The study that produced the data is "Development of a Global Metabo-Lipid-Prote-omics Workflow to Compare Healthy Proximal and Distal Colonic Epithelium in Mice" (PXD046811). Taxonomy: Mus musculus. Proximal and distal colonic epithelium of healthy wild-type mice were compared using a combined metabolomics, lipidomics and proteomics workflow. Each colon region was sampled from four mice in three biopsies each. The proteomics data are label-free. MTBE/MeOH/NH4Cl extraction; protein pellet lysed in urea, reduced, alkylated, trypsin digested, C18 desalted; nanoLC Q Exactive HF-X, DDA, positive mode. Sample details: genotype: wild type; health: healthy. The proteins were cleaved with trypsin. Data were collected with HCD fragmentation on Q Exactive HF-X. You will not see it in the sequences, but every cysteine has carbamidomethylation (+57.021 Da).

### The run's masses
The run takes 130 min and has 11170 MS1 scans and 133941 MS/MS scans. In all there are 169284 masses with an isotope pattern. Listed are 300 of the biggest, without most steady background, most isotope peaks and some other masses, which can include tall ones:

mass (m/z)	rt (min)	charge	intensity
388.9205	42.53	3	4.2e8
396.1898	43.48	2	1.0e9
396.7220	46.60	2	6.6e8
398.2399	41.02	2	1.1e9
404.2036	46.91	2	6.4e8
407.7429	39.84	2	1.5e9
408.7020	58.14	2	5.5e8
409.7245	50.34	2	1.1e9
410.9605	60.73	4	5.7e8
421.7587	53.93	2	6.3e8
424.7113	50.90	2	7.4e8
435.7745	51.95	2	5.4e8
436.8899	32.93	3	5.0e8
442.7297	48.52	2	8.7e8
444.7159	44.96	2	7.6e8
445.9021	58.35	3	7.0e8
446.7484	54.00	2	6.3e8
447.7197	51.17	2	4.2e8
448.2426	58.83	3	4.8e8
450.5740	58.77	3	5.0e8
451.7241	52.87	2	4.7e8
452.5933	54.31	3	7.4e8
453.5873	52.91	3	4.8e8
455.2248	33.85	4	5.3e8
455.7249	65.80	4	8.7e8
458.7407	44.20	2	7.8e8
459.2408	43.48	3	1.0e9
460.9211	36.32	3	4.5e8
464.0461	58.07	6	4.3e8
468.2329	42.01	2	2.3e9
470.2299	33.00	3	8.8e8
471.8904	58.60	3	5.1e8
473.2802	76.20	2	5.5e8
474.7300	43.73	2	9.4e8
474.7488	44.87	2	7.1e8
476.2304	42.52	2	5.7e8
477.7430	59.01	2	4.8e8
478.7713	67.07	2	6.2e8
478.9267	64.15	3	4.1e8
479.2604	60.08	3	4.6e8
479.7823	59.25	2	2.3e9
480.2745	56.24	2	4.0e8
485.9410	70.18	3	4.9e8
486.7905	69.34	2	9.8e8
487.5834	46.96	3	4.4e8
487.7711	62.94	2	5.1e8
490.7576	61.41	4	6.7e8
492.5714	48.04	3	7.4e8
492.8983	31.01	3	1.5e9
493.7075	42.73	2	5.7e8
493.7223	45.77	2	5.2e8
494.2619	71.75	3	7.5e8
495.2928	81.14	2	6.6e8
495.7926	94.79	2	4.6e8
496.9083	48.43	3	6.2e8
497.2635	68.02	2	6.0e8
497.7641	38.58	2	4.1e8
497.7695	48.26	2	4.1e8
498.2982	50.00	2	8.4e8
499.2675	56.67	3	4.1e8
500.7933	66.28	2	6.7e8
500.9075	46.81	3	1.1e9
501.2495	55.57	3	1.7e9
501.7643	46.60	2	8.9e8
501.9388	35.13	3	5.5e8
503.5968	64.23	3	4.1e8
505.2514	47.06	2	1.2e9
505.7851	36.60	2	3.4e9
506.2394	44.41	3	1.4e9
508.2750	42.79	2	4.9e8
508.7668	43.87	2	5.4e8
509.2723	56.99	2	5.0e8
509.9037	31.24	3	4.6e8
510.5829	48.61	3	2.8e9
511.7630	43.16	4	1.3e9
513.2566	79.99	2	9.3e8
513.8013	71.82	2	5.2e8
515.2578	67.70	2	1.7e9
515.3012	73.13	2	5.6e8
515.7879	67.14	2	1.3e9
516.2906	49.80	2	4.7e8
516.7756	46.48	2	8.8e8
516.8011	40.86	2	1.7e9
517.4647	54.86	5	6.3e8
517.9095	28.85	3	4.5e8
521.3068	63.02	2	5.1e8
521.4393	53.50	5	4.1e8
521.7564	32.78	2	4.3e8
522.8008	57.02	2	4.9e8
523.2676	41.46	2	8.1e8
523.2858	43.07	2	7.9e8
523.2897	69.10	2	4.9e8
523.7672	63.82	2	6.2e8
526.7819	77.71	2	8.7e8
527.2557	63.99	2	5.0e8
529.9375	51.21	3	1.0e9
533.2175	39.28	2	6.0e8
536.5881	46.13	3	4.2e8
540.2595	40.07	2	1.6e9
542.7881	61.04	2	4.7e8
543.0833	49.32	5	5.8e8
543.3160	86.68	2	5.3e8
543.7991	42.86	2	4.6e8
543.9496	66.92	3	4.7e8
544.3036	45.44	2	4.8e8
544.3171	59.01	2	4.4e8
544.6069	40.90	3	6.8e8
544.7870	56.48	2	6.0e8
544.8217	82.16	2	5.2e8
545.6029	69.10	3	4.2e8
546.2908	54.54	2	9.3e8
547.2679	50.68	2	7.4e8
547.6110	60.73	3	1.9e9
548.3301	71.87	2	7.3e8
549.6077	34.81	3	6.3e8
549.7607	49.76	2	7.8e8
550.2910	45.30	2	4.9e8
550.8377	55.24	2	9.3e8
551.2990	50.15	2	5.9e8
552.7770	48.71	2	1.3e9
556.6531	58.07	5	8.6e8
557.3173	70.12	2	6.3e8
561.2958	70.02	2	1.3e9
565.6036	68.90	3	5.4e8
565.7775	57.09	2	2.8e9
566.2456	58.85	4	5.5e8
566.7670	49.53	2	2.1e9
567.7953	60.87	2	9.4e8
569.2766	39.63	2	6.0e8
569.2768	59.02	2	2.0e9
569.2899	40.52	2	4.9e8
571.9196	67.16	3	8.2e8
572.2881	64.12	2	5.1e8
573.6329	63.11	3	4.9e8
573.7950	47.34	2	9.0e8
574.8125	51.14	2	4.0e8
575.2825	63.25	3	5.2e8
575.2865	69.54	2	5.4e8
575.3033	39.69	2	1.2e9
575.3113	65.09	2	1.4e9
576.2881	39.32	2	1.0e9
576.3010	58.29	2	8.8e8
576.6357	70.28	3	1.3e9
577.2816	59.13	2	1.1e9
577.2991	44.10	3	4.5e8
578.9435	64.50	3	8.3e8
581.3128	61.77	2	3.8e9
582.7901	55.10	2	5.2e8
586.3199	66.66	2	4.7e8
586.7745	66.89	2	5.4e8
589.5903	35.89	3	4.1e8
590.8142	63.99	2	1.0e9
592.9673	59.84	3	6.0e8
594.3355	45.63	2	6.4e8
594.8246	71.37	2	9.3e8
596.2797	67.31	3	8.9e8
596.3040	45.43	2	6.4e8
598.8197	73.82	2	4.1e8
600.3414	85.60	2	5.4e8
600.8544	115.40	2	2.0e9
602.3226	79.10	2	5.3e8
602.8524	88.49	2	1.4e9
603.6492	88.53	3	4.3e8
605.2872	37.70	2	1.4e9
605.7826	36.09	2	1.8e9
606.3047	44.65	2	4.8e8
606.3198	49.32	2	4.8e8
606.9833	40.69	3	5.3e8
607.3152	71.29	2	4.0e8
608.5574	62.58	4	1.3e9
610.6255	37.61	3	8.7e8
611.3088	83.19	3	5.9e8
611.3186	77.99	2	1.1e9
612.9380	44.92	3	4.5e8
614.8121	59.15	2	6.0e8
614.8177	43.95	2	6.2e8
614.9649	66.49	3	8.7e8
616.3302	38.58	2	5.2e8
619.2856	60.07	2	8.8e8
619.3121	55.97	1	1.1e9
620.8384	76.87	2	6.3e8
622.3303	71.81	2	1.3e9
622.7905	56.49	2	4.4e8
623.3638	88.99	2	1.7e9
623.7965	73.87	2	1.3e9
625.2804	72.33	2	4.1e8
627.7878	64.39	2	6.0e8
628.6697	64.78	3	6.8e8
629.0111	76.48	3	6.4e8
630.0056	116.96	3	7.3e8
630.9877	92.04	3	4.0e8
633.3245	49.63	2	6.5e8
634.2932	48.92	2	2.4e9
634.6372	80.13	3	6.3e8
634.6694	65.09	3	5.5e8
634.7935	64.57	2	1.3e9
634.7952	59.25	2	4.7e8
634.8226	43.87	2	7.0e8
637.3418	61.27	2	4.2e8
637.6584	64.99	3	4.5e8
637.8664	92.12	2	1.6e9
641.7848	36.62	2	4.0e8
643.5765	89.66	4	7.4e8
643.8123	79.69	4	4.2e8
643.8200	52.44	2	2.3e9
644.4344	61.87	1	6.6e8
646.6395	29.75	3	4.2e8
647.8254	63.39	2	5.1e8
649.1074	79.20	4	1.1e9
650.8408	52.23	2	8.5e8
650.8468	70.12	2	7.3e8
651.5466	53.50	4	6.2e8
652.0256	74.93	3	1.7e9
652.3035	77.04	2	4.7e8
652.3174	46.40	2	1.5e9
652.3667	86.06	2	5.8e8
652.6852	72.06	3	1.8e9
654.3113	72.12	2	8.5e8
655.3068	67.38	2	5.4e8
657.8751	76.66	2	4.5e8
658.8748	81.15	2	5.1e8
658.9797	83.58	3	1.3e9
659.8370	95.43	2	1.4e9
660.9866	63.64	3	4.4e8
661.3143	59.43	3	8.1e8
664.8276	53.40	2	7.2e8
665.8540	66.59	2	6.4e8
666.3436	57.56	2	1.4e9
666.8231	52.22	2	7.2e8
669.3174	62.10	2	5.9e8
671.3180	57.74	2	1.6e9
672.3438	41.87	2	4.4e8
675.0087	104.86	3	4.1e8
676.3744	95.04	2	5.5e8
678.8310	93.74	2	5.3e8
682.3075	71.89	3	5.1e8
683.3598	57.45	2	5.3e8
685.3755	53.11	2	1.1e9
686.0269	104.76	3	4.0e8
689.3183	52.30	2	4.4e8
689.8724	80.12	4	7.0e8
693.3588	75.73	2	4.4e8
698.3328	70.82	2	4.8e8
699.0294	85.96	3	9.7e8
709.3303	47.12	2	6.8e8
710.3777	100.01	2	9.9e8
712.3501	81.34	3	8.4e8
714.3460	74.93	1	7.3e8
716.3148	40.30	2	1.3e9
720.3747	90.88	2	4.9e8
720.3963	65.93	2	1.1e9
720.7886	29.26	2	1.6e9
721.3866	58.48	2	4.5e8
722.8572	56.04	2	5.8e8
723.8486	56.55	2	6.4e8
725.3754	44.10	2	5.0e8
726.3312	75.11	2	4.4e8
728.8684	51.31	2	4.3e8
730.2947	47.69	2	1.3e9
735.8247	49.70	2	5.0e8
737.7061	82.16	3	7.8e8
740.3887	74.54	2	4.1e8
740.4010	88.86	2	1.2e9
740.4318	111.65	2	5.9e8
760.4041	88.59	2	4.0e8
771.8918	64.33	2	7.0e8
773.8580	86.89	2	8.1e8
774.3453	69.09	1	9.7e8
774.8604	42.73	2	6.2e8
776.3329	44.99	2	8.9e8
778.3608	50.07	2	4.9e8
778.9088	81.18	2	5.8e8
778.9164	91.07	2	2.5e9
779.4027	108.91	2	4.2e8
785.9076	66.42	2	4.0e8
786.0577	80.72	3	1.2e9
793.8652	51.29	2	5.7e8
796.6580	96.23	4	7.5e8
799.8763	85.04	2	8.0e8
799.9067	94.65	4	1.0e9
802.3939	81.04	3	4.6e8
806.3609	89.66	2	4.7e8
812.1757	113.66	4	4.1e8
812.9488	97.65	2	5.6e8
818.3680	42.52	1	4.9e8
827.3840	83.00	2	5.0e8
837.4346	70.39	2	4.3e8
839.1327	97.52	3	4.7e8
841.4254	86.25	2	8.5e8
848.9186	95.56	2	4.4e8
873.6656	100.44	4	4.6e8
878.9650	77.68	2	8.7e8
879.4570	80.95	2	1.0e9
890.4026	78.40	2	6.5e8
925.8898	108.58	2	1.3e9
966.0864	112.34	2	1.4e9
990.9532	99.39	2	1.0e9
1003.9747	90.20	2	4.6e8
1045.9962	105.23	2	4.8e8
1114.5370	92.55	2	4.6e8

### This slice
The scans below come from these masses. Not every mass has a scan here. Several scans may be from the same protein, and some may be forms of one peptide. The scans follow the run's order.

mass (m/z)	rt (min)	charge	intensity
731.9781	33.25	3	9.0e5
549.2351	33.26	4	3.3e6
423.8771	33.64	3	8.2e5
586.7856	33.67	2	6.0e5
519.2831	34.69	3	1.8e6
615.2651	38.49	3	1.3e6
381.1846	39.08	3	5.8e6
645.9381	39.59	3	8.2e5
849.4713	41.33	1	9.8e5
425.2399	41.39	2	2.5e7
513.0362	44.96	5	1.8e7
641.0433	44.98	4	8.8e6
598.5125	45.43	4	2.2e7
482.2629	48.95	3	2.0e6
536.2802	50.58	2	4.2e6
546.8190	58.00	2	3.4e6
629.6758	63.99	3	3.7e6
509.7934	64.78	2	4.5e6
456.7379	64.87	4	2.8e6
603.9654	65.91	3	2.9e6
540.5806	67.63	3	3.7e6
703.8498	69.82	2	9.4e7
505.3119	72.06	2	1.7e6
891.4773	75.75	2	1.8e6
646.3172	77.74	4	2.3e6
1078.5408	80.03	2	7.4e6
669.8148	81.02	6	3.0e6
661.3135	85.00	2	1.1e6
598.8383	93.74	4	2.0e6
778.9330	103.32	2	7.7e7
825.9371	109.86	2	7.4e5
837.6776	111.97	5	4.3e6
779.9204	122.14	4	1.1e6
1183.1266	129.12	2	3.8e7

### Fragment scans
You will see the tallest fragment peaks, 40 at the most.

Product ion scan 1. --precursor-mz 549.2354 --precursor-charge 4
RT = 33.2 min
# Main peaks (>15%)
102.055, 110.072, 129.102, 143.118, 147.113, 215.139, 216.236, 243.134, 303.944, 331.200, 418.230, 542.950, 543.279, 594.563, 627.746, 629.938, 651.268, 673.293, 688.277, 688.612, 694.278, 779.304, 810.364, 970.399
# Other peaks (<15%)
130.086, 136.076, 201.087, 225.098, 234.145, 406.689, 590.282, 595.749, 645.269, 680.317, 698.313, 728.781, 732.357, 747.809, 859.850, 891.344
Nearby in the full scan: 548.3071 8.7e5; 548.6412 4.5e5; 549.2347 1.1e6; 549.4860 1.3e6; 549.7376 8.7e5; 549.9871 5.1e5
Peaks accounted for: 147.113 -> y1 +K, 234.145 -> y2 +S, 331.200 -> y3 +P, 418.230 -> y4 +S, 590.282 -> y6 +GD, 810.364 -> y8 +GY, 970.399 -> y9 +C, 627.746 -> y11^2+ +M(ox)H, 728.781 -> y13^2+ +SD, 779.304 -> y14^2+ +T, 891.344 -> y16^2+ +SH, 594.563 -> y16^3+, 651.268 -> y18^3+ +AV, 694.278 -> y19^3+ +E, 243.134 -> b2 +LE, 129.102 -> y1-H2O, 130.086 -> y1-NH3, 595.749 -> y11-CH4SO^2+, 215.139 -> a2, 201.087 -> int(EA), 225.098 -> int(SH), 102.055 -> imm E, 110.072 -> imm H, 136.076 -> imm Y
Leading candidate: LEAVSHTSDM(ox)HCGYGDSPSK (99%)
Source protein: Adenylyl cyclase-associated protein 1 (Cap1, P40124)

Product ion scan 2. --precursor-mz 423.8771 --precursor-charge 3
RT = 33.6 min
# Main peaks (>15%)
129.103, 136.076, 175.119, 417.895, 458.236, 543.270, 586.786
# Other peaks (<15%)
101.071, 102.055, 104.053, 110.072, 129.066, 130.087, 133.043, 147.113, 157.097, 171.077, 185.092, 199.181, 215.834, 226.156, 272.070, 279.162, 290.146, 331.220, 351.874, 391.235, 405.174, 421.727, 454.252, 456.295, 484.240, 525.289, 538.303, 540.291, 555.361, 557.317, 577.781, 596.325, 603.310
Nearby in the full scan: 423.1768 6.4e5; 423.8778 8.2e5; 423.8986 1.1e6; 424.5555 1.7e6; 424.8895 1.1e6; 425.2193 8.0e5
Peaks accounted for: 175.119 -> y1 +R, 331.220 -> y2 +R, 557.317 -> y4 +PE, 279.162 -> y4^2+, 421.727 -> y7^2+ +GVE, 543.270 -> y10^2+ +GGE, 586.786 -> y11^2+ +S, 185.092 -> b2 +PS, 540.291 -> y4-NH3, 577.781 -> y11-H2O^2+, 157.097 -> a2, 102.055 -> imm E
Leading candidate: PSGGEGVEPERR (99%)
Source protein: LIM and SH3 domain protein 1 (Lasp1, Q61792)

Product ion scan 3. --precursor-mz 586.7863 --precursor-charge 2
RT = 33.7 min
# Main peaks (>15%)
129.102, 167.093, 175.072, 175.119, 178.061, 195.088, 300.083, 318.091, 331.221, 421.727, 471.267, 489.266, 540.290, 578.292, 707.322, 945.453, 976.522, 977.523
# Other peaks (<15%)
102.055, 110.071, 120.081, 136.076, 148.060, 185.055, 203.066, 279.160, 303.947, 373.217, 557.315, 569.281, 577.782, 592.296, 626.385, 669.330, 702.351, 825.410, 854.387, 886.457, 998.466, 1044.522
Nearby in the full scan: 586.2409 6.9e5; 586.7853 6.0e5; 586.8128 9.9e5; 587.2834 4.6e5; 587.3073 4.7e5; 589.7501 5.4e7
Compared with scan 2, this peptide measures about 97.05 Da lighter. Recurring here: scan 2's y1, y2, y4 and y7^2+.
Peaks accounted for: 175.119 -> y1 +R, 331.221 -> y2 +R, 557.315 -> y4 +PE, 421.727 -> y7^2+ +GVE, 998.466 -> b10, 540.290 -> y4-NH3, 669.330 -> y5-NH3, 577.782 -> precursor-H2O^2+, 102.055 -> imm E
Leading candidate: SGGEGVEPERR (90%)
Source protein: LIM and SH3 domain protein 1 (Lasp1, Q61792)

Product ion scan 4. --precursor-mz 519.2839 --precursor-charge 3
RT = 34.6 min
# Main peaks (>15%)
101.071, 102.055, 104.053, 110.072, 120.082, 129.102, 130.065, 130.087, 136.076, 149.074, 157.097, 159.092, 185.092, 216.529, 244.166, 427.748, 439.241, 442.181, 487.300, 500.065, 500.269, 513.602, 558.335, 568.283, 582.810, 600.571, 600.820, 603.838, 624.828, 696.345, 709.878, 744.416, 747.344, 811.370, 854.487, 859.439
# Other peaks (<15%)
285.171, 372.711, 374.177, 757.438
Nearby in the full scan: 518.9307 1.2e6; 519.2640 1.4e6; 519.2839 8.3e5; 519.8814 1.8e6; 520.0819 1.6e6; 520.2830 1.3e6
Peaks accounted for: 244.166 -> y2 +PK, 558.335 -> y5 +DKA, 129.102 -> y1-H2O, 130.087 -> y1-NH3, 513.602 -> precursor-NH3^3+, 102.055 -> imm E
Leading candidate: KVESPETNIDKAPK (60%)
Source protein: Zinc finger CCCH domain-containing protein 11A (Zc3h11a, Q6NZF1), if the peptide is right
Likely co-fragmented peptide: GRAPGEQDWASRPK (3+, m/z 518.93): 439.241 -> b5, 487.300 -> y4, 568.283 -> b6, 696.345 -> b7, 744.416 -> y6, 811.370 -> b8, 859.439 -> y7

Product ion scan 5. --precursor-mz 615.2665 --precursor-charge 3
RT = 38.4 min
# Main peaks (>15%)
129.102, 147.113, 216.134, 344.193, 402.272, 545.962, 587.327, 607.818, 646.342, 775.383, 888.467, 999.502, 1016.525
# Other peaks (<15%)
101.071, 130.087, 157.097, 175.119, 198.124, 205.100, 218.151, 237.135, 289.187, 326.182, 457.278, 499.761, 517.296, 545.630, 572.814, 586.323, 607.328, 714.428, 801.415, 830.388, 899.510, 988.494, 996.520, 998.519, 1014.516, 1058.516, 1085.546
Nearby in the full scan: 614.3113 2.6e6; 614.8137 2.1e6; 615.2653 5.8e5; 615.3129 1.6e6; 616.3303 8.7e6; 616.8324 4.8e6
Peaks accounted for: 175.119 -> y1 +R, 587.327 -> y5, 801.415 -> y7 +DV, 1058.516 -> y9 +PC, 101.071 -> imm Q
Leading candidate: CGQSEHSPCDVGNLQR (90%)
Source protein: Adhesion G protein-coupled receptor G3 (Adgrg3, Q8R0T6)

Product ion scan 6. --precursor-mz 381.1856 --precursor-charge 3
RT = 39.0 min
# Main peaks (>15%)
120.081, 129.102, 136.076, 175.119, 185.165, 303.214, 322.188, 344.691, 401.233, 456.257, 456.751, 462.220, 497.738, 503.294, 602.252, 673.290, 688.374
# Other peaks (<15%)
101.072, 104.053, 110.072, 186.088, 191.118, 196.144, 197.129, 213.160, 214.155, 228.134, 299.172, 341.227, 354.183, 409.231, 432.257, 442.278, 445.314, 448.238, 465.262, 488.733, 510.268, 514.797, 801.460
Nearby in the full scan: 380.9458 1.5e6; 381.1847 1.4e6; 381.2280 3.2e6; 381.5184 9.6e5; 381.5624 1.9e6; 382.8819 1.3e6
Peaks accounted for: 175.119 -> y1 +R, 322.188 -> y2 +F, 354.183 -> y5^2+ +RND, 462.220 -> y7^2+ +TD, 497.738 -> y8^2+ +A, 488.733 -> y8-H2O^2+, 191.118 -> a2, 120.081 -> imm F
Leading candidate: FATDRNDFR (99%)
Source protein: Mitochondrial import receptor subunit TOM6 homolog (Tomm6, Q9CQN3)
Likely co-fragmented peptide: LVQLGQAEKR (3+, m/z 381.23): 213.160 -> b2, 303.214 -> y2, 432.257 -> y3, 503.294 -> y4, 688.374 -> y6, 801.460 -> y7

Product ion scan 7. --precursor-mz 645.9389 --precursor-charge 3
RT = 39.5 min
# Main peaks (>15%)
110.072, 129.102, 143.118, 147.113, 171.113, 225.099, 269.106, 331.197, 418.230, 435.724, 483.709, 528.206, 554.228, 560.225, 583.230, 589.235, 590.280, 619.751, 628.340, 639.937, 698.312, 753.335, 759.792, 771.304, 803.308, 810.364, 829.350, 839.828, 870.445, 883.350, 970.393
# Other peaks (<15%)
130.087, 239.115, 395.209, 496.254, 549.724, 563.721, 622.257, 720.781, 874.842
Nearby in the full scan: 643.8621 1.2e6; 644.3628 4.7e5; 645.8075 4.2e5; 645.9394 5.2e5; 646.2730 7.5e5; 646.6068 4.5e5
Against scan 1, this peptide measures about 258.12 Da lighter. Shared peaks include scan 1's y1, y3, y4, y6, y8 and y9.
Peaks accounted for: 147.113 -> y1 +K, 331.197 -> y3 +PS, 418.230 -> y4 +S, 590.280 -> y6 +GD, 753.335 -> y7 +Y, 810.364 -> y8 +G, 970.393 -> y9 +C, 554.228 -> y10^2+ +H, 619.751 -> y11^2+ +M, 720.781 -> y13^2+ +SD, 771.304 -> y14^2+ +T, 839.828 -> y15^2+ +H, 560.225 -> y15^3+, 883.350 -> y16^2+ +S, 589.235 -> y16^3+, 622.257 -> y17^3+ +V, 171.113 -> b2 +AV, 395.209 -> b4 +SH, 496.254 -> b5 +T, 698.312 -> b7 +SD, 829.350 -> b8 +M, 483.709 -> b9^2+ +H, 563.721 -> b10^2+ +C, 759.792 -> b14^2+, 803.308 -> b15^2+ +S, 129.102 -> y1-H2O, 130.087 -> y1-NH3, 874.842 -> y16-NH3^2+, 583.230 -> b11-H2O^2+, 143.118 -> a2, 639.937 -> precursor-H2O^3+, 225.099 -> int(SH), 239.115 -> int(HT), 269.106 -> int(MH), 110.072 -> imm H
Leading candidate: AVSHTSDMHCGYGDSPSK (99%)
Source protein: Adenylyl cyclase-associated protein 1 (Cap1, P40124)

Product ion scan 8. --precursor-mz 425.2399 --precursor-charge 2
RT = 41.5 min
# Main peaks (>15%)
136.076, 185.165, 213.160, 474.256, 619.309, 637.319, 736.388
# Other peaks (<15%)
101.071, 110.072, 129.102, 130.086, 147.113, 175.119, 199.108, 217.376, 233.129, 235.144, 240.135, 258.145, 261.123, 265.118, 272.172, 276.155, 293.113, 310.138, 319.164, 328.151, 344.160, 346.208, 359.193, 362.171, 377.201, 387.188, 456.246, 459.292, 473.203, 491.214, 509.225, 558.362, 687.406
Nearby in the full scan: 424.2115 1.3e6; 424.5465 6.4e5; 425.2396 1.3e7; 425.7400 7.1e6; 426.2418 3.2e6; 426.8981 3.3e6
Peaks accounted for: 147.113 -> y1 +K, 276.155 -> y2 +E, 377.201 -> y3 +T, 474.256 -> y4 +P, 637.319 -> y5 +Y, 319.164 -> y5^2+, 736.388 -> y6 +V, 213.160 -> b2 +IV, 129.102 -> y1-H2O, 130.086 -> y1-NH3, 258.145 -> y2-H2O, 359.193 -> y3-H2O, 456.246 -> y4-H2O, 619.309 -> y5-H2O, 185.165 -> a2, 199.108 -> int(PT), 233.129 -> int(YP-CO), 261.123 -> int(YP), 310.138 -> int(PTE-H2O), 328.151 -> int(PTE), 344.160 -> int(YPT-H2O), 362.171 -> int(YPT), 491.214 -> int(YPTE), 136.076 -> imm Y
Leading candidate: IVYPTEK (99%)
Source protein: LIM and SH3 domain protein 1 (Lasp1, Q61792)

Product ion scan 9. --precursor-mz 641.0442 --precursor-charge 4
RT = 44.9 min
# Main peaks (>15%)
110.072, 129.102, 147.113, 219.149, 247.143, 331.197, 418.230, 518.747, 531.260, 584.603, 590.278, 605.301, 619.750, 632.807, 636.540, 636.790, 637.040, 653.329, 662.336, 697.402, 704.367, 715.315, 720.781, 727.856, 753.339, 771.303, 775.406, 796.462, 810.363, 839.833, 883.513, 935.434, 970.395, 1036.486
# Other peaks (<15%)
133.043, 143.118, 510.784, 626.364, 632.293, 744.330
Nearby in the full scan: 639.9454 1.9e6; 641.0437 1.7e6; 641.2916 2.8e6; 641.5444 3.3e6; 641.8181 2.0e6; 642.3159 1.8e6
Compared with scan 7, the neutral mass is about 625.35 Da heavier. The peaks in common include scan 7's y6, y7, y8, y9, y11^2+, y13^2+, y14^2+ and y15^2+. Shifted by that mass: that scan's b2 to 796.462 (b8 here).
Peaks accounted for: 147.113 -> y1 +K, 331.197 -> y3 +PS, 418.230 -> y4 +S, 590.278 -> y6 +GD, 753.339 -> y7 +Y, 810.363 -> y8 +G, 970.395 -> y9 +C, 619.750 -> y11^2+ +MH, 720.781 -> y13^2+ +SD, 771.303 -> y14^2+ +T, 839.833 -> y15^2+ +H, 626.364 -> b6, 697.402 -> b7 +A, 796.462 -> b8 +V, 510.784 -> b10^2+ +SH, 662.336 -> b13^2+ +TSD, 727.856 -> b14^2+ +M, 531.260 -> b15^3+ +H, 584.603 -> b16^3+ +C, 715.315 -> b20^3+, 744.330 -> b21^3+ +S, 129.102 -> y1-H2O, 653.329 -> b13-H2O^2+, 143.118 -> a2, 636.540 -> precursor-H2O^4+, 636.790 -> precursor-NH3^4+, 110.072 -> imm H, 133.043 -> imm C(cam), 637.040 -> precursor-NH3^4+ iso1
Leading candidate: AVGRLEAVSHTSDMHCGYGDSPSK (99%)
Source protein: Adenylyl cyclase-associated protein 1 (Cap1, P40124)
Likely co-fragmented peptide: VFTCAVGSTANR (2+, m/z 641.82): 247.143 -> b2, 605.301 -> y6, 704.367 -> y7, 775.406 -> y8, 935.434 -> y9, 1036.486 -> y10

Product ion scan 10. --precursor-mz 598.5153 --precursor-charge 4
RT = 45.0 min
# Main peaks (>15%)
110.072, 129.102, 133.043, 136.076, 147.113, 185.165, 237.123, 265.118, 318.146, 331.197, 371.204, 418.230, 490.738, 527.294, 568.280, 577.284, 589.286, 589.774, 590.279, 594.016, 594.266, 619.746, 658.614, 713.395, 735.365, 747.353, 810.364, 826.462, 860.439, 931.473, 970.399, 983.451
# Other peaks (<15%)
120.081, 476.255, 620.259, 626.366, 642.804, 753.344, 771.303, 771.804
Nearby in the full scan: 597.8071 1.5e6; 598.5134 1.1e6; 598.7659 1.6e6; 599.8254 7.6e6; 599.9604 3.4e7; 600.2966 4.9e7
Relative to scan 9, this peptide measures about 170.12 Da lighter. Recurring here: that scan's y3, y4, y6, y7, y8, y9, y11^2+ and y14^2+. Shifted by that mass, divided by the ion's charge: that scan's b7 to 527.294 (b5 here), b13^2+ to 577.284 (b11^2+ here), b14^2+ to 642.804 (b12^2+ here), b20^3+ to 658.614 (b18^3+ here).
Peaks accounted for: 147.113 -> y1 +K, 331.197 -> y3 +PS, 418.230 -> y4 +S, 590.279 -> y6 +GD, 753.344 -> y7 +Y, 810.364 -> y8 +G, 970.399 -> y9 +C, 619.746 -> y11^2+ +MH, 771.303 -> y14^2+ +TSD, 527.294 -> b5, 626.366 -> b6 +V, 713.395 -> b7 +S, 476.255 -> b9^2+ +HT, 577.284 -> b11^2+ +SD, 642.804 -> b12^2+ +M, 658.614 -> b18^3+, 129.102 -> y1-H2O, 568.280 -> b11-H2O^2+, 594.016 -> precursor-H2O^4+, 594.266 -> precursor-NH3^4+, 110.072 -> imm H, 133.043 -> imm C(cam), 136.076 -> imm Y, 771.804 -> y14^2+ iso1
Leading candidate: GRLEAVSHTSDMHCGYGDSPSK (99%)
Source protein: Adenylyl cyclase-associated protein 1 (Cap1, P40124)

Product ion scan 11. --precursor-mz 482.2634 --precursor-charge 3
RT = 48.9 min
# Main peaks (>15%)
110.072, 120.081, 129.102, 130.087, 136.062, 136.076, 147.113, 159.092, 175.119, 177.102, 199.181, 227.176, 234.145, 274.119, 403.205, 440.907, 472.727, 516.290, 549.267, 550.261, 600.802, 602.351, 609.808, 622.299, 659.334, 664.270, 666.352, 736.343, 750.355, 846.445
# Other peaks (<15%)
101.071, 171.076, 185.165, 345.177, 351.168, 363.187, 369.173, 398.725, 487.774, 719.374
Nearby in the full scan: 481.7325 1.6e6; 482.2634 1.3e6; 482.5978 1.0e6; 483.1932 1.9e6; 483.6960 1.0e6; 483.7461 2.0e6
Peaks accounted for: 175.119 -> y1 +R, 403.205 -> y3 +NN, 516.290 -> y4 +L, 846.445 -> y8, 487.774 -> y9^2+ +K, 609.808 -> y11^2+ +ED, 666.352 -> y12^2+ +L, 227.176 -> b2 +LL, 600.802 -> y11-H2O^2+, 199.181 -> a2
Leading candidate: LLEDKGSSVLNNR (99%)
Source protein: Adhesion G protein-coupled receptor G3 (Adgrg3, Q8R0T6)

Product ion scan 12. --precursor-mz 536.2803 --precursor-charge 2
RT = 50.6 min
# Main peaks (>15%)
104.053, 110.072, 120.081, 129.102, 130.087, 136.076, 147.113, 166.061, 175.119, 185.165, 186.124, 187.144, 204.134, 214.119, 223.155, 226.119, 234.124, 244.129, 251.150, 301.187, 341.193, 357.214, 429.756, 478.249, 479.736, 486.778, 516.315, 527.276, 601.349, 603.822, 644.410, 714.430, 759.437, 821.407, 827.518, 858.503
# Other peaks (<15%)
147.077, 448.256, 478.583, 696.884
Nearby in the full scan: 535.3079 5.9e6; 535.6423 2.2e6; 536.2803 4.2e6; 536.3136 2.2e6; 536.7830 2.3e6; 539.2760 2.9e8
Peaks accounted for: 147.113 -> y1 +K, 821.407 -> y7, 479.736 -> y8^2+ +H, 251.150 -> b2 +LH, 129.102 -> y1-H2O, 130.087 -> y1-NH3, 223.155 -> a2, 527.276 -> precursor-H2O^2+, 104.053 -> imm M, 110.072 -> imm H
Leading candidate: LHSELDMVK (90%)
Source protein: TOM1-like protein 1 (Tom1l1, Q923U0)
Likely co-fragmented peptide: VNVDKVLER (2+, m/z 536.31): 175.119 -> y1, 214.119 -> b2, 516.315 -> y4, 644.410 -> y5, 759.437 -> y6, 858.503 -> y7

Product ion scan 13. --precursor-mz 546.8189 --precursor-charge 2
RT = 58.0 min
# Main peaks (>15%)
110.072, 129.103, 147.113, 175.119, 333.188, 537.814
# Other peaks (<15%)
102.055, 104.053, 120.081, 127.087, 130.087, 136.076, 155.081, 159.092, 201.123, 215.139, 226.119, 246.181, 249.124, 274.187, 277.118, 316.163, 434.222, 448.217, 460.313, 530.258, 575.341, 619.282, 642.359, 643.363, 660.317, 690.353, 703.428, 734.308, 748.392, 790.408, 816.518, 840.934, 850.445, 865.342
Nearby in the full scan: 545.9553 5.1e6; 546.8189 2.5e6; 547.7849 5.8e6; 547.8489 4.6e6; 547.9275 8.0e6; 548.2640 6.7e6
Peaks accounted for: 147.113 -> y1 +K, 246.181 -> y2 +V, 460.313 -> y4 +TL, 575.341 -> y5 +D, 703.428 -> y6 +K, 816.518 -> y7 +I, 277.118 -> b2 +EF, 129.103 -> y1-H2O, 130.087 -> y1-NH3, 102.055 -> a1, 249.124 -> a2, 537.814 -> precursor-H2O^2+, 120.081 -> imm F
Leading candidate: EFIKDTLVK (99%)
Source protein: TOM1-like protein 1 (Tom1l1, Q923U0)

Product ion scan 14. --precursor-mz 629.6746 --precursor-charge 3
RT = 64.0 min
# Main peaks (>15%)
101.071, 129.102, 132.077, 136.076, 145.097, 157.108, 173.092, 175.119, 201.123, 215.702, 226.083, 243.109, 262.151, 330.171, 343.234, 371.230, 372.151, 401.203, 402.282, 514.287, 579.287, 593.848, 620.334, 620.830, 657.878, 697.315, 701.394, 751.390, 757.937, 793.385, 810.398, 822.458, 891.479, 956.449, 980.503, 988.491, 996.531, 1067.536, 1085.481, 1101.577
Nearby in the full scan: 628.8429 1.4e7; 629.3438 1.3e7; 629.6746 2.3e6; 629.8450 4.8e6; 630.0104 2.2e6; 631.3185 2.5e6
Peaks accounted for: 175.119 -> y1 +R, 593.848 -> y11^2+, 657.878 -> y12^2+ +Q, 701.394 -> y13^2+ +S, 757.937 -> y14^2+ +L, 822.458 -> y15^2+ +E, 243.109 -> b2 +NQ, 372.151 -> b3 +E, 157.108 -> y1-H2O, 226.083 -> b2-NH3, 101.071 -> imm Q
Leading candidate: NQELSQSVSSTARPLLR picked at isotope +1 (90%)
Source protein: TATA element modulatory factor (Tmf1, B9EKI3)

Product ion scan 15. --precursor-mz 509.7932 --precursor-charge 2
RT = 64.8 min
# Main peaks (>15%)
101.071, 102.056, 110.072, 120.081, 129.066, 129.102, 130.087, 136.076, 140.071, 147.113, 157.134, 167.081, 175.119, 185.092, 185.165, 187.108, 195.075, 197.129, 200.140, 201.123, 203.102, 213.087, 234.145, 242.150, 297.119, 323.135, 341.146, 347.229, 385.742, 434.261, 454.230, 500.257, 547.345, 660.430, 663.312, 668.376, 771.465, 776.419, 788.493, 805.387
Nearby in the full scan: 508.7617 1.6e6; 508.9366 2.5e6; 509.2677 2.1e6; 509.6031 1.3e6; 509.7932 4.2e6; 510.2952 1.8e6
Peaks accounted for: 147.113 -> y1 +K, 234.145 -> y2 +S, 347.229 -> y3 +L, 434.261 -> y4 +S, 547.345 -> y5 +L, 660.430 -> y6 +L, 788.493 -> y7 +Q, 129.102 -> y1-H2O, 130.087 -> y1-NH3, 771.465 -> y7-NH3, 385.742 -> y7-H2O^2+, 213.087 -> b2-H2O, 341.146 -> b3-H2O, 454.230 -> b4-H2O, 102.056 -> a1, 203.102 -> a2, 201.123 -> int(LS), 242.150 -> int(QL), 101.071 -> imm Q
Leading candidate: ETQLLSLSK (99%)
Source protein: TATA element modulatory factor (Tmf1, B9EKI3)

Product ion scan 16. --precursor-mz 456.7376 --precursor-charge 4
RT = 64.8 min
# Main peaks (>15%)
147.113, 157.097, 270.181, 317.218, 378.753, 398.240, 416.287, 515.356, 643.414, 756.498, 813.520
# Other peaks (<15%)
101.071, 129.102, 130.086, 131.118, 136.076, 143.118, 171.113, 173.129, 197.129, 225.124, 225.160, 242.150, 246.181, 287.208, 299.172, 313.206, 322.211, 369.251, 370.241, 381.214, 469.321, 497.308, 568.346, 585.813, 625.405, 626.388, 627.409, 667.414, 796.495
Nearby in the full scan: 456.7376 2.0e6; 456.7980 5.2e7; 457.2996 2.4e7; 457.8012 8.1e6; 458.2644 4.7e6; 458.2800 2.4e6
Peaks accounted for: 147.113 -> y1 +K, 568.346 -> b5, 129.102 -> y1-H2O, 130.086 -> y1-NH3, 101.071 -> imm Q
Leading candidate: VINQILTEMDGM(ox)STKK (30%); or VINQILTEM(ox)DGMSTKK (30%)
Source protein: Transitional endoplasmic reticulum ATPase (Vcp, Q01853), if the peptide is right
Likely co-fragmented peptide: VGLQVVAVK (2+, m/z 456.80): 157.097 -> b2, 246.181 -> y2, 270.181 -> b3, 317.218 -> y3, 398.240 -> b4, 416.287 -> y4, 497.308 -> b5, 515.356 -> y5, 643.414 -> y6, 667.414 -> b7, 756.498 -> y7, 813.520 -> y8

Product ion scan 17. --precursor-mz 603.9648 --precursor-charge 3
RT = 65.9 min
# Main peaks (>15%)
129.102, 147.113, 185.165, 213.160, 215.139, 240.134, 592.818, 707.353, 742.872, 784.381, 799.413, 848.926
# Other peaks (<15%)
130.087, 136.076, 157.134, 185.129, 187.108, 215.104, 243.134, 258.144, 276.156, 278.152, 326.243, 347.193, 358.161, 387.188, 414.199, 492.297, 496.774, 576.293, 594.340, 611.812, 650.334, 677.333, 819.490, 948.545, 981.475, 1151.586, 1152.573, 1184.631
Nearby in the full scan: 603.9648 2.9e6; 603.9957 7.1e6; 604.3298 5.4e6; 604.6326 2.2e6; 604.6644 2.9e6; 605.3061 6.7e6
Peaks accounted for: 981.475 -> y8, 1151.586 -> y10 +GL, 576.293 -> y10^2+, 611.812 -> y11^2+ +A, 677.333 -> y12^2+ +M, 784.381 -> y14^2+ +DV, 243.134 -> b2 +IE, 358.161 -> b3 +D, 215.139 -> a2, 136.076 -> imm Y
Leading candidate: IEDVMAGLSANKENYR (90%)
Source protein: Pleckstrin homology domain-containing family A member 7 (Plekha7, Q3UIL6)

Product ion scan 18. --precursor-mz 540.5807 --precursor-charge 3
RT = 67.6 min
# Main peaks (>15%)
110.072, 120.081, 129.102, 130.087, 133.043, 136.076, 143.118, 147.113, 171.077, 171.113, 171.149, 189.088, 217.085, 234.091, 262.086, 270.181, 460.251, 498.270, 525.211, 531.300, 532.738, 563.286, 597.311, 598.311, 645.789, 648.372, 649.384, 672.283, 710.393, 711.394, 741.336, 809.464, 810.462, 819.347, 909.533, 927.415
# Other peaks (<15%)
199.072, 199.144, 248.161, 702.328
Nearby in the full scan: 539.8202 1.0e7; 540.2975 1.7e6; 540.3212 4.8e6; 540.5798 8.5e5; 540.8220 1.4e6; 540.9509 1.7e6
Peaks accounted for: 741.336 -> y6, 927.415 -> y7 +W, 532.738 -> y8^2+ +H, 645.789 -> y10^2+ +PE, 702.328 -> y11^2+ +L, 217.085 -> b2 +DT, 199.072 -> b2-H2O, 189.088 -> a2, 110.072 -> imm H, 133.043 -> imm C(cam), 136.076 -> imm Y
Leading candidate: DTLPEHWSYGVCR (90%)
Source protein: Pleckstrin homology domain-containing family A member 7 (Plekha7, Q3UIL6)

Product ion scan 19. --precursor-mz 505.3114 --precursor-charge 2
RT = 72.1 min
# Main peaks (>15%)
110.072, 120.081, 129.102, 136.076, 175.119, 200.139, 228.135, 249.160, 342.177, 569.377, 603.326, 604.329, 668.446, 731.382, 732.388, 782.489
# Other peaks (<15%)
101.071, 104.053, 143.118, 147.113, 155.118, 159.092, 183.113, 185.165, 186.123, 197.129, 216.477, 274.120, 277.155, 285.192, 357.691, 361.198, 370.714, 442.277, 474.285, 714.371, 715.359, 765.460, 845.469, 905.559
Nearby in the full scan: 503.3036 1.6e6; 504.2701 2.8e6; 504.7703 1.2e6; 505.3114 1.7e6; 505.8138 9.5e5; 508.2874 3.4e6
Peaks accounted for: 175.119 -> y1 +R, 569.377 -> y5, 285.192 -> y5^2+, 668.446 -> y6 +V, 782.489 -> y7 +N, 228.135 -> b2 +NL, 342.177 -> b3 +N, 765.460 -> y7-NH3, 200.139 -> a2, 197.129 -> int(VP)
Leading candidate: NLNVPVVVR (99%)
Source protein: Pleckstrin homology domain-containing family A member 7 (Plekha7, Q3UIL6)

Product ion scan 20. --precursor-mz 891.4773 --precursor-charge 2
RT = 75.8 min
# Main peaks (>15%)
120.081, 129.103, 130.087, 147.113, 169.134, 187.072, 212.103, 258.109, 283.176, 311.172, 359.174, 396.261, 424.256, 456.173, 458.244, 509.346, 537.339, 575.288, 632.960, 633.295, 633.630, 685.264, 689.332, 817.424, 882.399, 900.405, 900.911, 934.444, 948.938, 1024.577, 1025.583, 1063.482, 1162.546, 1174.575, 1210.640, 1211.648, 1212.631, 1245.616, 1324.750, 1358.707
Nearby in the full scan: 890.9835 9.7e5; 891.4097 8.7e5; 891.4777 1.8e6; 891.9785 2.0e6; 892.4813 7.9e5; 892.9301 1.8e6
Peaks accounted for: 147.113 -> y1 +K, 575.288 -> y5, 689.332 -> y6 +N, 817.424 -> y7 +K, 1174.575 -> y10 +DEI, 1245.616 -> y11 +A, 1358.707 -> y12 +L, 212.103 -> b3 +GGP, 311.172 -> b4 +V, 424.256 -> b5 +I, 537.339 -> b6 +L, 129.103 -> y1-H2O, 130.087 -> y1-NH3, 283.176 -> a4, 396.261 -> a5, 509.346 -> a6
Leading candidate: GGPVILADEIKNPAMEK (99%)
Source protein: Arfaptin-1 (Arfip1, G5E8V9)
Likely co-fragmented peptide: IMNVIGEPIDERGPIK (2+, m/z 890.99): 359.174 -> b3, 458.244 -> b4, 1024.577 -> y9, 1210.640 -> y11

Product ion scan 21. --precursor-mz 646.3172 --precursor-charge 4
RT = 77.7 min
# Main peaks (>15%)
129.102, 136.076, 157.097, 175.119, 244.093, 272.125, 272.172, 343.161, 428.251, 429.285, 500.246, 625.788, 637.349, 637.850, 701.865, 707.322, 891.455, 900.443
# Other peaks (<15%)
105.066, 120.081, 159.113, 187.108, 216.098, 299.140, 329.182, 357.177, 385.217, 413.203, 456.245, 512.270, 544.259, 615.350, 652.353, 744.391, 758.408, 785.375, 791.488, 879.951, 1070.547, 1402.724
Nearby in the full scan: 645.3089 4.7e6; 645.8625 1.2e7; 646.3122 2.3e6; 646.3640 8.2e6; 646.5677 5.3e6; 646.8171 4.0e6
Peaks accounted for: 175.119 -> y1 +R, 272.172 -> y2 +P, 652.353 -> y6, 544.259 -> y9^2+ +CFQ, 625.788 -> y10^2+ +Y, 707.322 -> y11^2+ +Y, 785.375 -> y13^2+ +GV, 900.443 -> b8, 1070.547 -> b10 +LG, 385.217 -> int(RVE), 120.081 -> imm F, 136.076 -> imm Y
Leading candidate: ISRVEAEDLGVYYCFQGSHVPR (90%)
Source protein: If kappa light chain (Igkc, A2NHM3)

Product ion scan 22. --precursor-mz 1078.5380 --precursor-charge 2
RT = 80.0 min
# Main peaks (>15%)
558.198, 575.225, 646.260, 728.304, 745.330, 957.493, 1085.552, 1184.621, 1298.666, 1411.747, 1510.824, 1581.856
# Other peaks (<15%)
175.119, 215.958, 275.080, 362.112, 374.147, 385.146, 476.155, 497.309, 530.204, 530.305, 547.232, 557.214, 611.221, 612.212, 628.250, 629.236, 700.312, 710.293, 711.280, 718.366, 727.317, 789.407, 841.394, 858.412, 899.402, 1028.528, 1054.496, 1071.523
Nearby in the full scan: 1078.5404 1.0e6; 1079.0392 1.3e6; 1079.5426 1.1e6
Peaks accounted for: 175.119 -> y1 +R, 530.305 -> y5, 718.366 -> y7 +GM, 789.407 -> y8 +A, 957.493 -> y10 +PA, 1028.528 -> y11 +A, 1085.552 -> y12 +G, 1184.621 -> y13 +V, 1298.666 -> y14 +N, 1411.747 -> y15 +I, 1510.824 -> y16 +V, 1581.856 -> y17 +A, 362.112 -> b3 +SNC, 476.155 -> b4 +N, 575.225 -> b5 +V, 646.260 -> b6 +A, 745.330 -> b7 +V, 858.412 -> b8 +I, 1071.523 -> b10 +NV, 557.214 -> b5-H2O, 558.198 -> b5-NH3, 628.250 -> b6-H2O, 629.236 -> b6-NH3, 727.317 -> b7-H2O, 728.304 -> b7-NH3, 841.394 -> b8-NH3, 1054.496 -> b10-NH3, 547.232 -> a5, 275.080 -> int(NC), 374.147 -> int(CNV)
Leading candidate: SNCNVAVINVGAPAAGMNAAVR (99%)
Source protein: ATP-dependent 6-phosphofructokinase, platelet type (Pfkp, Q9WUA3)

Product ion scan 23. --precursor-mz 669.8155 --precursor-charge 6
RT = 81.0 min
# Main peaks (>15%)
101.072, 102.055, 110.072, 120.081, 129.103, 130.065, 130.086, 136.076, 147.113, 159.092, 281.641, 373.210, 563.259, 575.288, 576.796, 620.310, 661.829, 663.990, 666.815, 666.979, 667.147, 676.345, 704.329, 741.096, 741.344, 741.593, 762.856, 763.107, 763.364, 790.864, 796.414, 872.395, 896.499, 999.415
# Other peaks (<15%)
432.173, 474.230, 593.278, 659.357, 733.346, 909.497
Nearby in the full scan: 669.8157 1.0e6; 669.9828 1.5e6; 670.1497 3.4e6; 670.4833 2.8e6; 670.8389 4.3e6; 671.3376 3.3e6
Peaks accounted for: 147.113 -> y1 +K, 373.210 -> y3 +PE, 575.288 -> y5 +MA, 704.329 -> y6 +E, 474.230 -> y8^2+ +DK, 790.864 -> y13^2+, 872.395 -> y14^2+ +Y, 733.346 -> b13^2+, 129.103 -> y1-H2O, 130.086 -> y1-NH3, 563.259 -> b5-NH3, 281.641 -> b5-H2O^2+, 676.345 -> b6-NH3, 101.072 -> a1, 666.815 -> precursor-H2O^6+, 666.979 -> precursor-NH3^6+, 102.055 -> imm E, 110.072 -> imm H, 120.081 -> imm F, 136.076 -> imm Y, 159.092 -> imm W, 667.147 -> precursor-NH3^6+ iso1
Leading candidate: QSQVHLSWSPAEDHNSPIEKYDIEFEDKEMAPEK (60%)
Source protein: Neural cell adhesion molecule L1 (L1cam, P11627), if the peptide is right

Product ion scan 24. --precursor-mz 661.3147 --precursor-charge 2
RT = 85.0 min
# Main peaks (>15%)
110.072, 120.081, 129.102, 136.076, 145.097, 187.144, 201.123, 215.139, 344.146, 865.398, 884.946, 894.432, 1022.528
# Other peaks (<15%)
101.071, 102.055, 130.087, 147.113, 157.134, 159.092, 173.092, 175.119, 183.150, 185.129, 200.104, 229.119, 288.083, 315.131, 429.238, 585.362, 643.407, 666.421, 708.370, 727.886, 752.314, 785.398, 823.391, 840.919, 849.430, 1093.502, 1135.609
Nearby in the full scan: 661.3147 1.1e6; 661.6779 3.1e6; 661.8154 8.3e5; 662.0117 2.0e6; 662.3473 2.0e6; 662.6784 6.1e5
Peaks accounted for: 147.113 -> y1 +K, 752.314 -> y6, 865.398 -> y7 +L, 1093.502 -> y9 +DI, 229.119 -> b2 +LD, 344.146 -> b3 +D, 129.102 -> y1-H2O, 130.087 -> y1-NH3, 201.123 -> a2, 102.055 -> imm E
Leading candidate: LDDILTDMEEK (99%)
Source protein: 5-phosphohydroxy-L-lysine phospho-lyase (Phykpl, Q8R1K4)

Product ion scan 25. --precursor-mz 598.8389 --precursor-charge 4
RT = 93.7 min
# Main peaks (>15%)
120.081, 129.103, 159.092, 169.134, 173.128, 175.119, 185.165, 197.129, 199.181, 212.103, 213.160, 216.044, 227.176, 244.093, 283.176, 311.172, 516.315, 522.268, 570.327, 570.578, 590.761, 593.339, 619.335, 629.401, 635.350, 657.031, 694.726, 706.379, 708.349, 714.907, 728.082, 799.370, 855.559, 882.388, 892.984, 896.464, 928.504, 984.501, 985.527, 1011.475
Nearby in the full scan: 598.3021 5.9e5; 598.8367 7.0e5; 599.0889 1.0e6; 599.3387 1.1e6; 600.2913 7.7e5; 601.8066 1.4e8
Peaks accounted for: 175.119 -> y1 +R, 516.315 -> y4 +ELV, 629.401 -> y5 +L, 593.339 -> y10^2+, 892.984 -> y15^2+, 928.504 -> y16^2+ +A, 619.335 -> y16^3+, 657.031 -> y17^3+ +L, 694.726 -> y18^3+ +I, 570.327 -> y20^4+ +PV, 212.103 -> b3 +GGP, 311.172 -> b4 +V, 283.176 -> a4, 570.578 -> y20^4+ iso1
Leading candidate: GGPVILADEIKNPAMEKLELVR (90%)
Source protein: Arfaptin-1 (Arfip1, G5E8V9)

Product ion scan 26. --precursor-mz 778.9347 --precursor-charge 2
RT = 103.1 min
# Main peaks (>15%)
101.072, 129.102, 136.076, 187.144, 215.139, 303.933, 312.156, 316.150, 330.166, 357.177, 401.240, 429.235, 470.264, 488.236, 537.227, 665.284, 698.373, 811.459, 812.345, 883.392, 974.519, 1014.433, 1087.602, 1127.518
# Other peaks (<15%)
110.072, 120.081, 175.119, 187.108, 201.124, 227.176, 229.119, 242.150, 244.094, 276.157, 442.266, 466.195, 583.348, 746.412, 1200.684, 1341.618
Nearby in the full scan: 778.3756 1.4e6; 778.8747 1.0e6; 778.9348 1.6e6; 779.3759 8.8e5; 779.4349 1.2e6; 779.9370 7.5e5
Peaks accounted for: 276.157 -> y2 +EK, 488.236 -> y4 +PD, 698.373 -> y6 +PL, 811.459 -> y7 +I, 974.519 -> y8 +Y, 1087.602 -> y9 +I, 1200.684 -> y10 +L, 229.119 -> b2 +LD, 357.177 -> b3 +Q, 470.264 -> b4 +L, 583.348 -> b5 +I, 746.412 -> b6 +Y, 129.102 -> y1-H2O, 201.124 -> a2, 442.266 -> a4, 227.176 -> int(LI), 242.150 -> int(QL), 244.094 -> int(DQ), 101.072 -> imm Q, 136.076 -> imm Y
Leading candidate: LDQLIYIPLPDEK (99%)
Source protein: Transitional endoplasmic reticulum ATPase (Vcp, Q01853)
Likely co-fragmented peptide: ITDVIMAFQAMCR (2+, m/z 778.38): 175.119 -> y1, 215.139 -> b2, 330.166 -> b3, 429.235 -> b4, 537.227 -> y4, 665.284 -> y5, 883.392 -> y7, 1014.433 -> y8, 1127.518 -> y9, 1341.618 -> y11

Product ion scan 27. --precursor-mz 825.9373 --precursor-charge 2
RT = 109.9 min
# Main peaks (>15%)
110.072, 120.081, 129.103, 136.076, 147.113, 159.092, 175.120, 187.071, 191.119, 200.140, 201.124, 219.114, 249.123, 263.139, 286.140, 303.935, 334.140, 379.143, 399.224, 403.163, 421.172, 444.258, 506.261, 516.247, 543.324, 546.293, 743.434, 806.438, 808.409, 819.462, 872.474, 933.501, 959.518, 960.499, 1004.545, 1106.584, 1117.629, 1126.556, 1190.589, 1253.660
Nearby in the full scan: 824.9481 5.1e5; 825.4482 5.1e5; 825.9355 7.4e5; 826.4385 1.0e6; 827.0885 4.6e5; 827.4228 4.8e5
Peaks accounted for: 147.113 -> y1 +K, 819.462 -> y7, 933.501 -> y8 +N, 1004.545 -> y9 +A, 1117.629 -> y10 +L, 219.114 -> b2 +AF, 334.140 -> b3 +D, 421.172 -> b4 +S, 129.103 -> y1-H2O, 403.163 -> b4-H2O, 516.247 -> b5-H2O, 191.119 -> a2, 201.124 -> int(SL), 120.081 -> imm F, 136.076 -> imm Y
Leading candidate: AFDSLLANPVAEYLK (99%)
Source protein: Adenylyl cyclase-associated protein 1 (Cap1, P40124)

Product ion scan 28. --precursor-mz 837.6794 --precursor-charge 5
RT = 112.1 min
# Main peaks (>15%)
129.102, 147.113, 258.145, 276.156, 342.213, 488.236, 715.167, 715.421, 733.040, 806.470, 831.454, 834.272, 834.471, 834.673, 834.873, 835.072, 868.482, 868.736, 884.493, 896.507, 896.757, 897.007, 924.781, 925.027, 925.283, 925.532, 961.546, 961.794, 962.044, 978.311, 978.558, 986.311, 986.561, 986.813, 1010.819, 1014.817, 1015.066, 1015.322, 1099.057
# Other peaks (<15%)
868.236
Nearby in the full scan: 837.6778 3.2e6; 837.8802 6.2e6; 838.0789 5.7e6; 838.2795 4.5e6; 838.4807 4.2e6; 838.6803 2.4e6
Peaks accounted for: 147.113 -> y1 +K, 276.156 -> y2 +E, 488.236 -> y4 +PD, 806.470 -> y21^3+, 342.213 -> b3 +KNV, 884.493 -> b16^2+, 129.102 -> y1-H2O, 258.145 -> y2-H2O, 834.272 -> precursor-NH3^5+, 834.471 -> precursor-NH3^5+ iso1, 834.673 -> precursor-NH3^5+ iso2, 834.873 -> precursor-NH3^5+ iso3
Leading candidate: KNVFIIGATNRPDIIDPAILRPGRLDQLIYIPLPDEK (60%)
Source protein: Transitional endoplasmic reticulum ATPase (Vcp, Q01853), if the peptide is right

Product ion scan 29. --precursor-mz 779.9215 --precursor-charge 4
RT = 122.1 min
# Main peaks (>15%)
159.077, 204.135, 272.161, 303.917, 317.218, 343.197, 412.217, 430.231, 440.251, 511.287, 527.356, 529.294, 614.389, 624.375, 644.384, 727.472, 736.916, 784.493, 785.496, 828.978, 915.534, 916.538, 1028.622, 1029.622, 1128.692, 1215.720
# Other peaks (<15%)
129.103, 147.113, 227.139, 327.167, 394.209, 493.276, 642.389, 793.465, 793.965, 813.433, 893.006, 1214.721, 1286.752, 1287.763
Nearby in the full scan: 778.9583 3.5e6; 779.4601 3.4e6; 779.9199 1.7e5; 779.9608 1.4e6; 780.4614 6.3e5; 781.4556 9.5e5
Peaks accounted for: 147.113 -> y1 +K, 736.916 -> y14^2+, 793.465 -> y15^2+ +L, 828.978 -> y16^2+ +A, 893.006 -> y17^2+ +Q, 129.103 -> y1-H2O, 793.965 -> y15^2+ iso1
Leading candidate: FFNHLSAVSESIQALGW(diox)VALAAKPGPFVK (35%)
Source protein: Adenylyl cyclase-associated protein 1 (Cap1, P40124), if the peptide is right

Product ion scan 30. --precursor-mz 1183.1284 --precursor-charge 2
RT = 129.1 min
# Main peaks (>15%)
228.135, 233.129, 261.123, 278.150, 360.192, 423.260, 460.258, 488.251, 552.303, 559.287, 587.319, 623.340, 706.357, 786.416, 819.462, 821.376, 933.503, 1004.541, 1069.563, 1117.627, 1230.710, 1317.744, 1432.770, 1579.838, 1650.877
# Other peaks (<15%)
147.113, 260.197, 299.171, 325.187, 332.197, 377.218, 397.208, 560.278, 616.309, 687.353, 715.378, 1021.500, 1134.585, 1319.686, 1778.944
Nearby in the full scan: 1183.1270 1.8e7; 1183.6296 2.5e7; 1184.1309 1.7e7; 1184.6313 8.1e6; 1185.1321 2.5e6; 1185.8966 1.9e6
Relative to scan 27, this peptide measures about 714.38 Da heavier. The peaks in common include scan 27's y1, y7, y8, y9 and y10.
Peaks accounted for: 147.113 -> y1 +K, 260.197 -> y2 +L, 423.260 -> y3 +Y, 552.303 -> y4 +E, 623.340 -> y5 +A, 819.462 -> y7 +PV, 933.503 -> y8 +N, 1004.541 -> y9 +A, 1117.627 -> y10 +L, 1230.710 -> y11 +L, 1317.744 -> y12 +S, 1579.838 -> y14 +FD, 1650.877 -> y15 +A, 1778.944 -> y16 +Q, 1069.563 -> y19^2+ +PYV, 228.135 -> b3 +GAV, 325.187 -> b4 +P, 488.251 -> b5 +Y, 587.319 -> b6 +V, 715.378 -> b7 +Q, 786.416 -> b8 +A, 460.258 -> a5, 233.129 -> int(PY-CO), 261.123 -> int(PY), 299.171 -> int(VQA), 360.192 -> int(VPY), 397.208 -> int(PVAE), 559.287 -> int(PYVQA), 706.357 -> int(PYVQAF)
Leading candidate: GAVPYVQAFDSLLANPVAEYLK (99%)
Source protein: Adenylyl cyclase-associated protein 1 (Cap1, P40124)

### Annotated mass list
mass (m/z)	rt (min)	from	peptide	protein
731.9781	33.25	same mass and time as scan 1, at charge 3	LEAVSHTSDM(ox)HCGYGDSPSK	Cap1
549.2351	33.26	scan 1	LEAVSHTSDM(ox)HCGYGDSPSK	Cap1
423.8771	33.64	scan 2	PSGGEGVEPERR	Lasp1
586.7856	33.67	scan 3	SGGEGVEPERR	Lasp1
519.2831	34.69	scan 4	KVESPETNIDKAPK (uncertain)	Zc3h11a, if the peptide is right
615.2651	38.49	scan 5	CGQSEHSPCDVGNLQR	Adgrg3
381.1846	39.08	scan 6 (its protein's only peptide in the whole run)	FATDRNDFR	Tomm6 (rests on one peptide)
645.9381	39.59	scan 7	AVSHTSDMHCGYGDSPSK	Cap1
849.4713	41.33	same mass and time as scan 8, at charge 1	IVYPTEK	Lasp1
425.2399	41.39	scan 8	IVYPTEK	Lasp1
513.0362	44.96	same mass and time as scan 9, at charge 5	AVGRLEAVSHTSDMHCGYGDSPSK	Cap1
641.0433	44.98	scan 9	AVGRLEAVSHTSDMHCGYGDSPSK	Cap1
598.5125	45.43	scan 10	GRLEAVSHTSDMHCGYGDSPSK	Cap1
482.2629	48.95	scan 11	LLEDKGSSVLNNR	Adgrg3
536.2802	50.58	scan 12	LHSELDMVK	Tom1l1
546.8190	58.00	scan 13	EFIKDTLVK	Tom1l1
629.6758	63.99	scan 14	NQELSQSVSSTARPLLR picked at isotope +1	Tmf1
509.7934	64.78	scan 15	ETQLLSLSK	Tmf1
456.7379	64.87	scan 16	VINQILTEMDGM(ox)STKK (only a guess)	Vcp, if the peptide is right
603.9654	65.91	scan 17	IEDVMAGLSANKENYR	Plekha7
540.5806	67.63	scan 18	DTLPEHWSYGVCR	Plekha7
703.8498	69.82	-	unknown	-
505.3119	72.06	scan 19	NLNVPVVVR	Plekha7
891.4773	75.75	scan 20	GGPVILADEIKNPAMEK	Arfip1
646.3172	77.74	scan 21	ISRVEAEDLGVYYCFQGSHVPR	Igkc
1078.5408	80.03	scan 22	SNCNVAVINVGAPAAGMNAAVR	Pfkp
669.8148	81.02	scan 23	QSQVHLSWSPAEDHNSPIEKYDIEFEDKEMAPEK (uncertain)	L1cam, if the peptide is right
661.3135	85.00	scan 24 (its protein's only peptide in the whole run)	LDDILTDMEEK	Phykpl (rests on one peptide)
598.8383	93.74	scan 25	GGPVILADEIKNPAMEKLELVR	Arfip1
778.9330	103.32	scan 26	LDQLIYIPLPDEK	Vcp
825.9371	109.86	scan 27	AFDSLLANPVAEYLK	Cap1
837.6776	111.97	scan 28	KNVFIIGATNRPDIIDPAILRPGRLDQLIYIPLPDEK (uncertain)	Vcp, if the peptide is right
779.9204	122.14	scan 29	FFNHLSAVSESIQALGW(diox)VALAAKPGPFVK (only a guess)	Cap1, if the peptide is right
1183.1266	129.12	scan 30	GAVPYVQAFDSLLANPVAEYLK	Cap1

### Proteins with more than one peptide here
- Scans 1, 7, 9, 10, 27 and 30: 6 peptides of Adenylyl cyclase-associated protein 1 (Cap1, P40124). These scans cover residues 14-59 of its 474 residues. Scan 29 may belong here too.
- Scans 2, 3 and 8: 3 peptides of LIM and SH3 domain protein 1 (Lasp1, Q61792). These scans cover residues 11-17 and 133-144 of its 263 residues.
- Scans 5 and 11: 2 peptides of Adhesion G protein-coupled receptor G3 (Adgrg3, Q8R0T6). These scans cover residues 53-68 and 166-178 of its 542 residues.
- Scans 12 and 13: 2 peptides of TOM1-like protein 1 (Tom1l1, Q923U0). These scans cover residues 95-103 and 204-212 of its 474 residues.
- Scans 14 and 15: 2 peptides of TATA element modulatory factor (Tmf1, B9EKI3). These scans cover residues 460-468 and 755-771 of its 1091 residues.
- Scans 17, 18 and 19: 3 peptides of Pleckstrin homology domain-containing family A member 7 (Plekha7, Q3UIL6). These scans cover residues 8-20, 159-167 and 812-827 of its 1118 residues.
- Scans 20 and 25: 2 peptides of Arfaptin-1 (Arfip1, G5E8V9). These scans cover residues 108-129 of its 373 residues.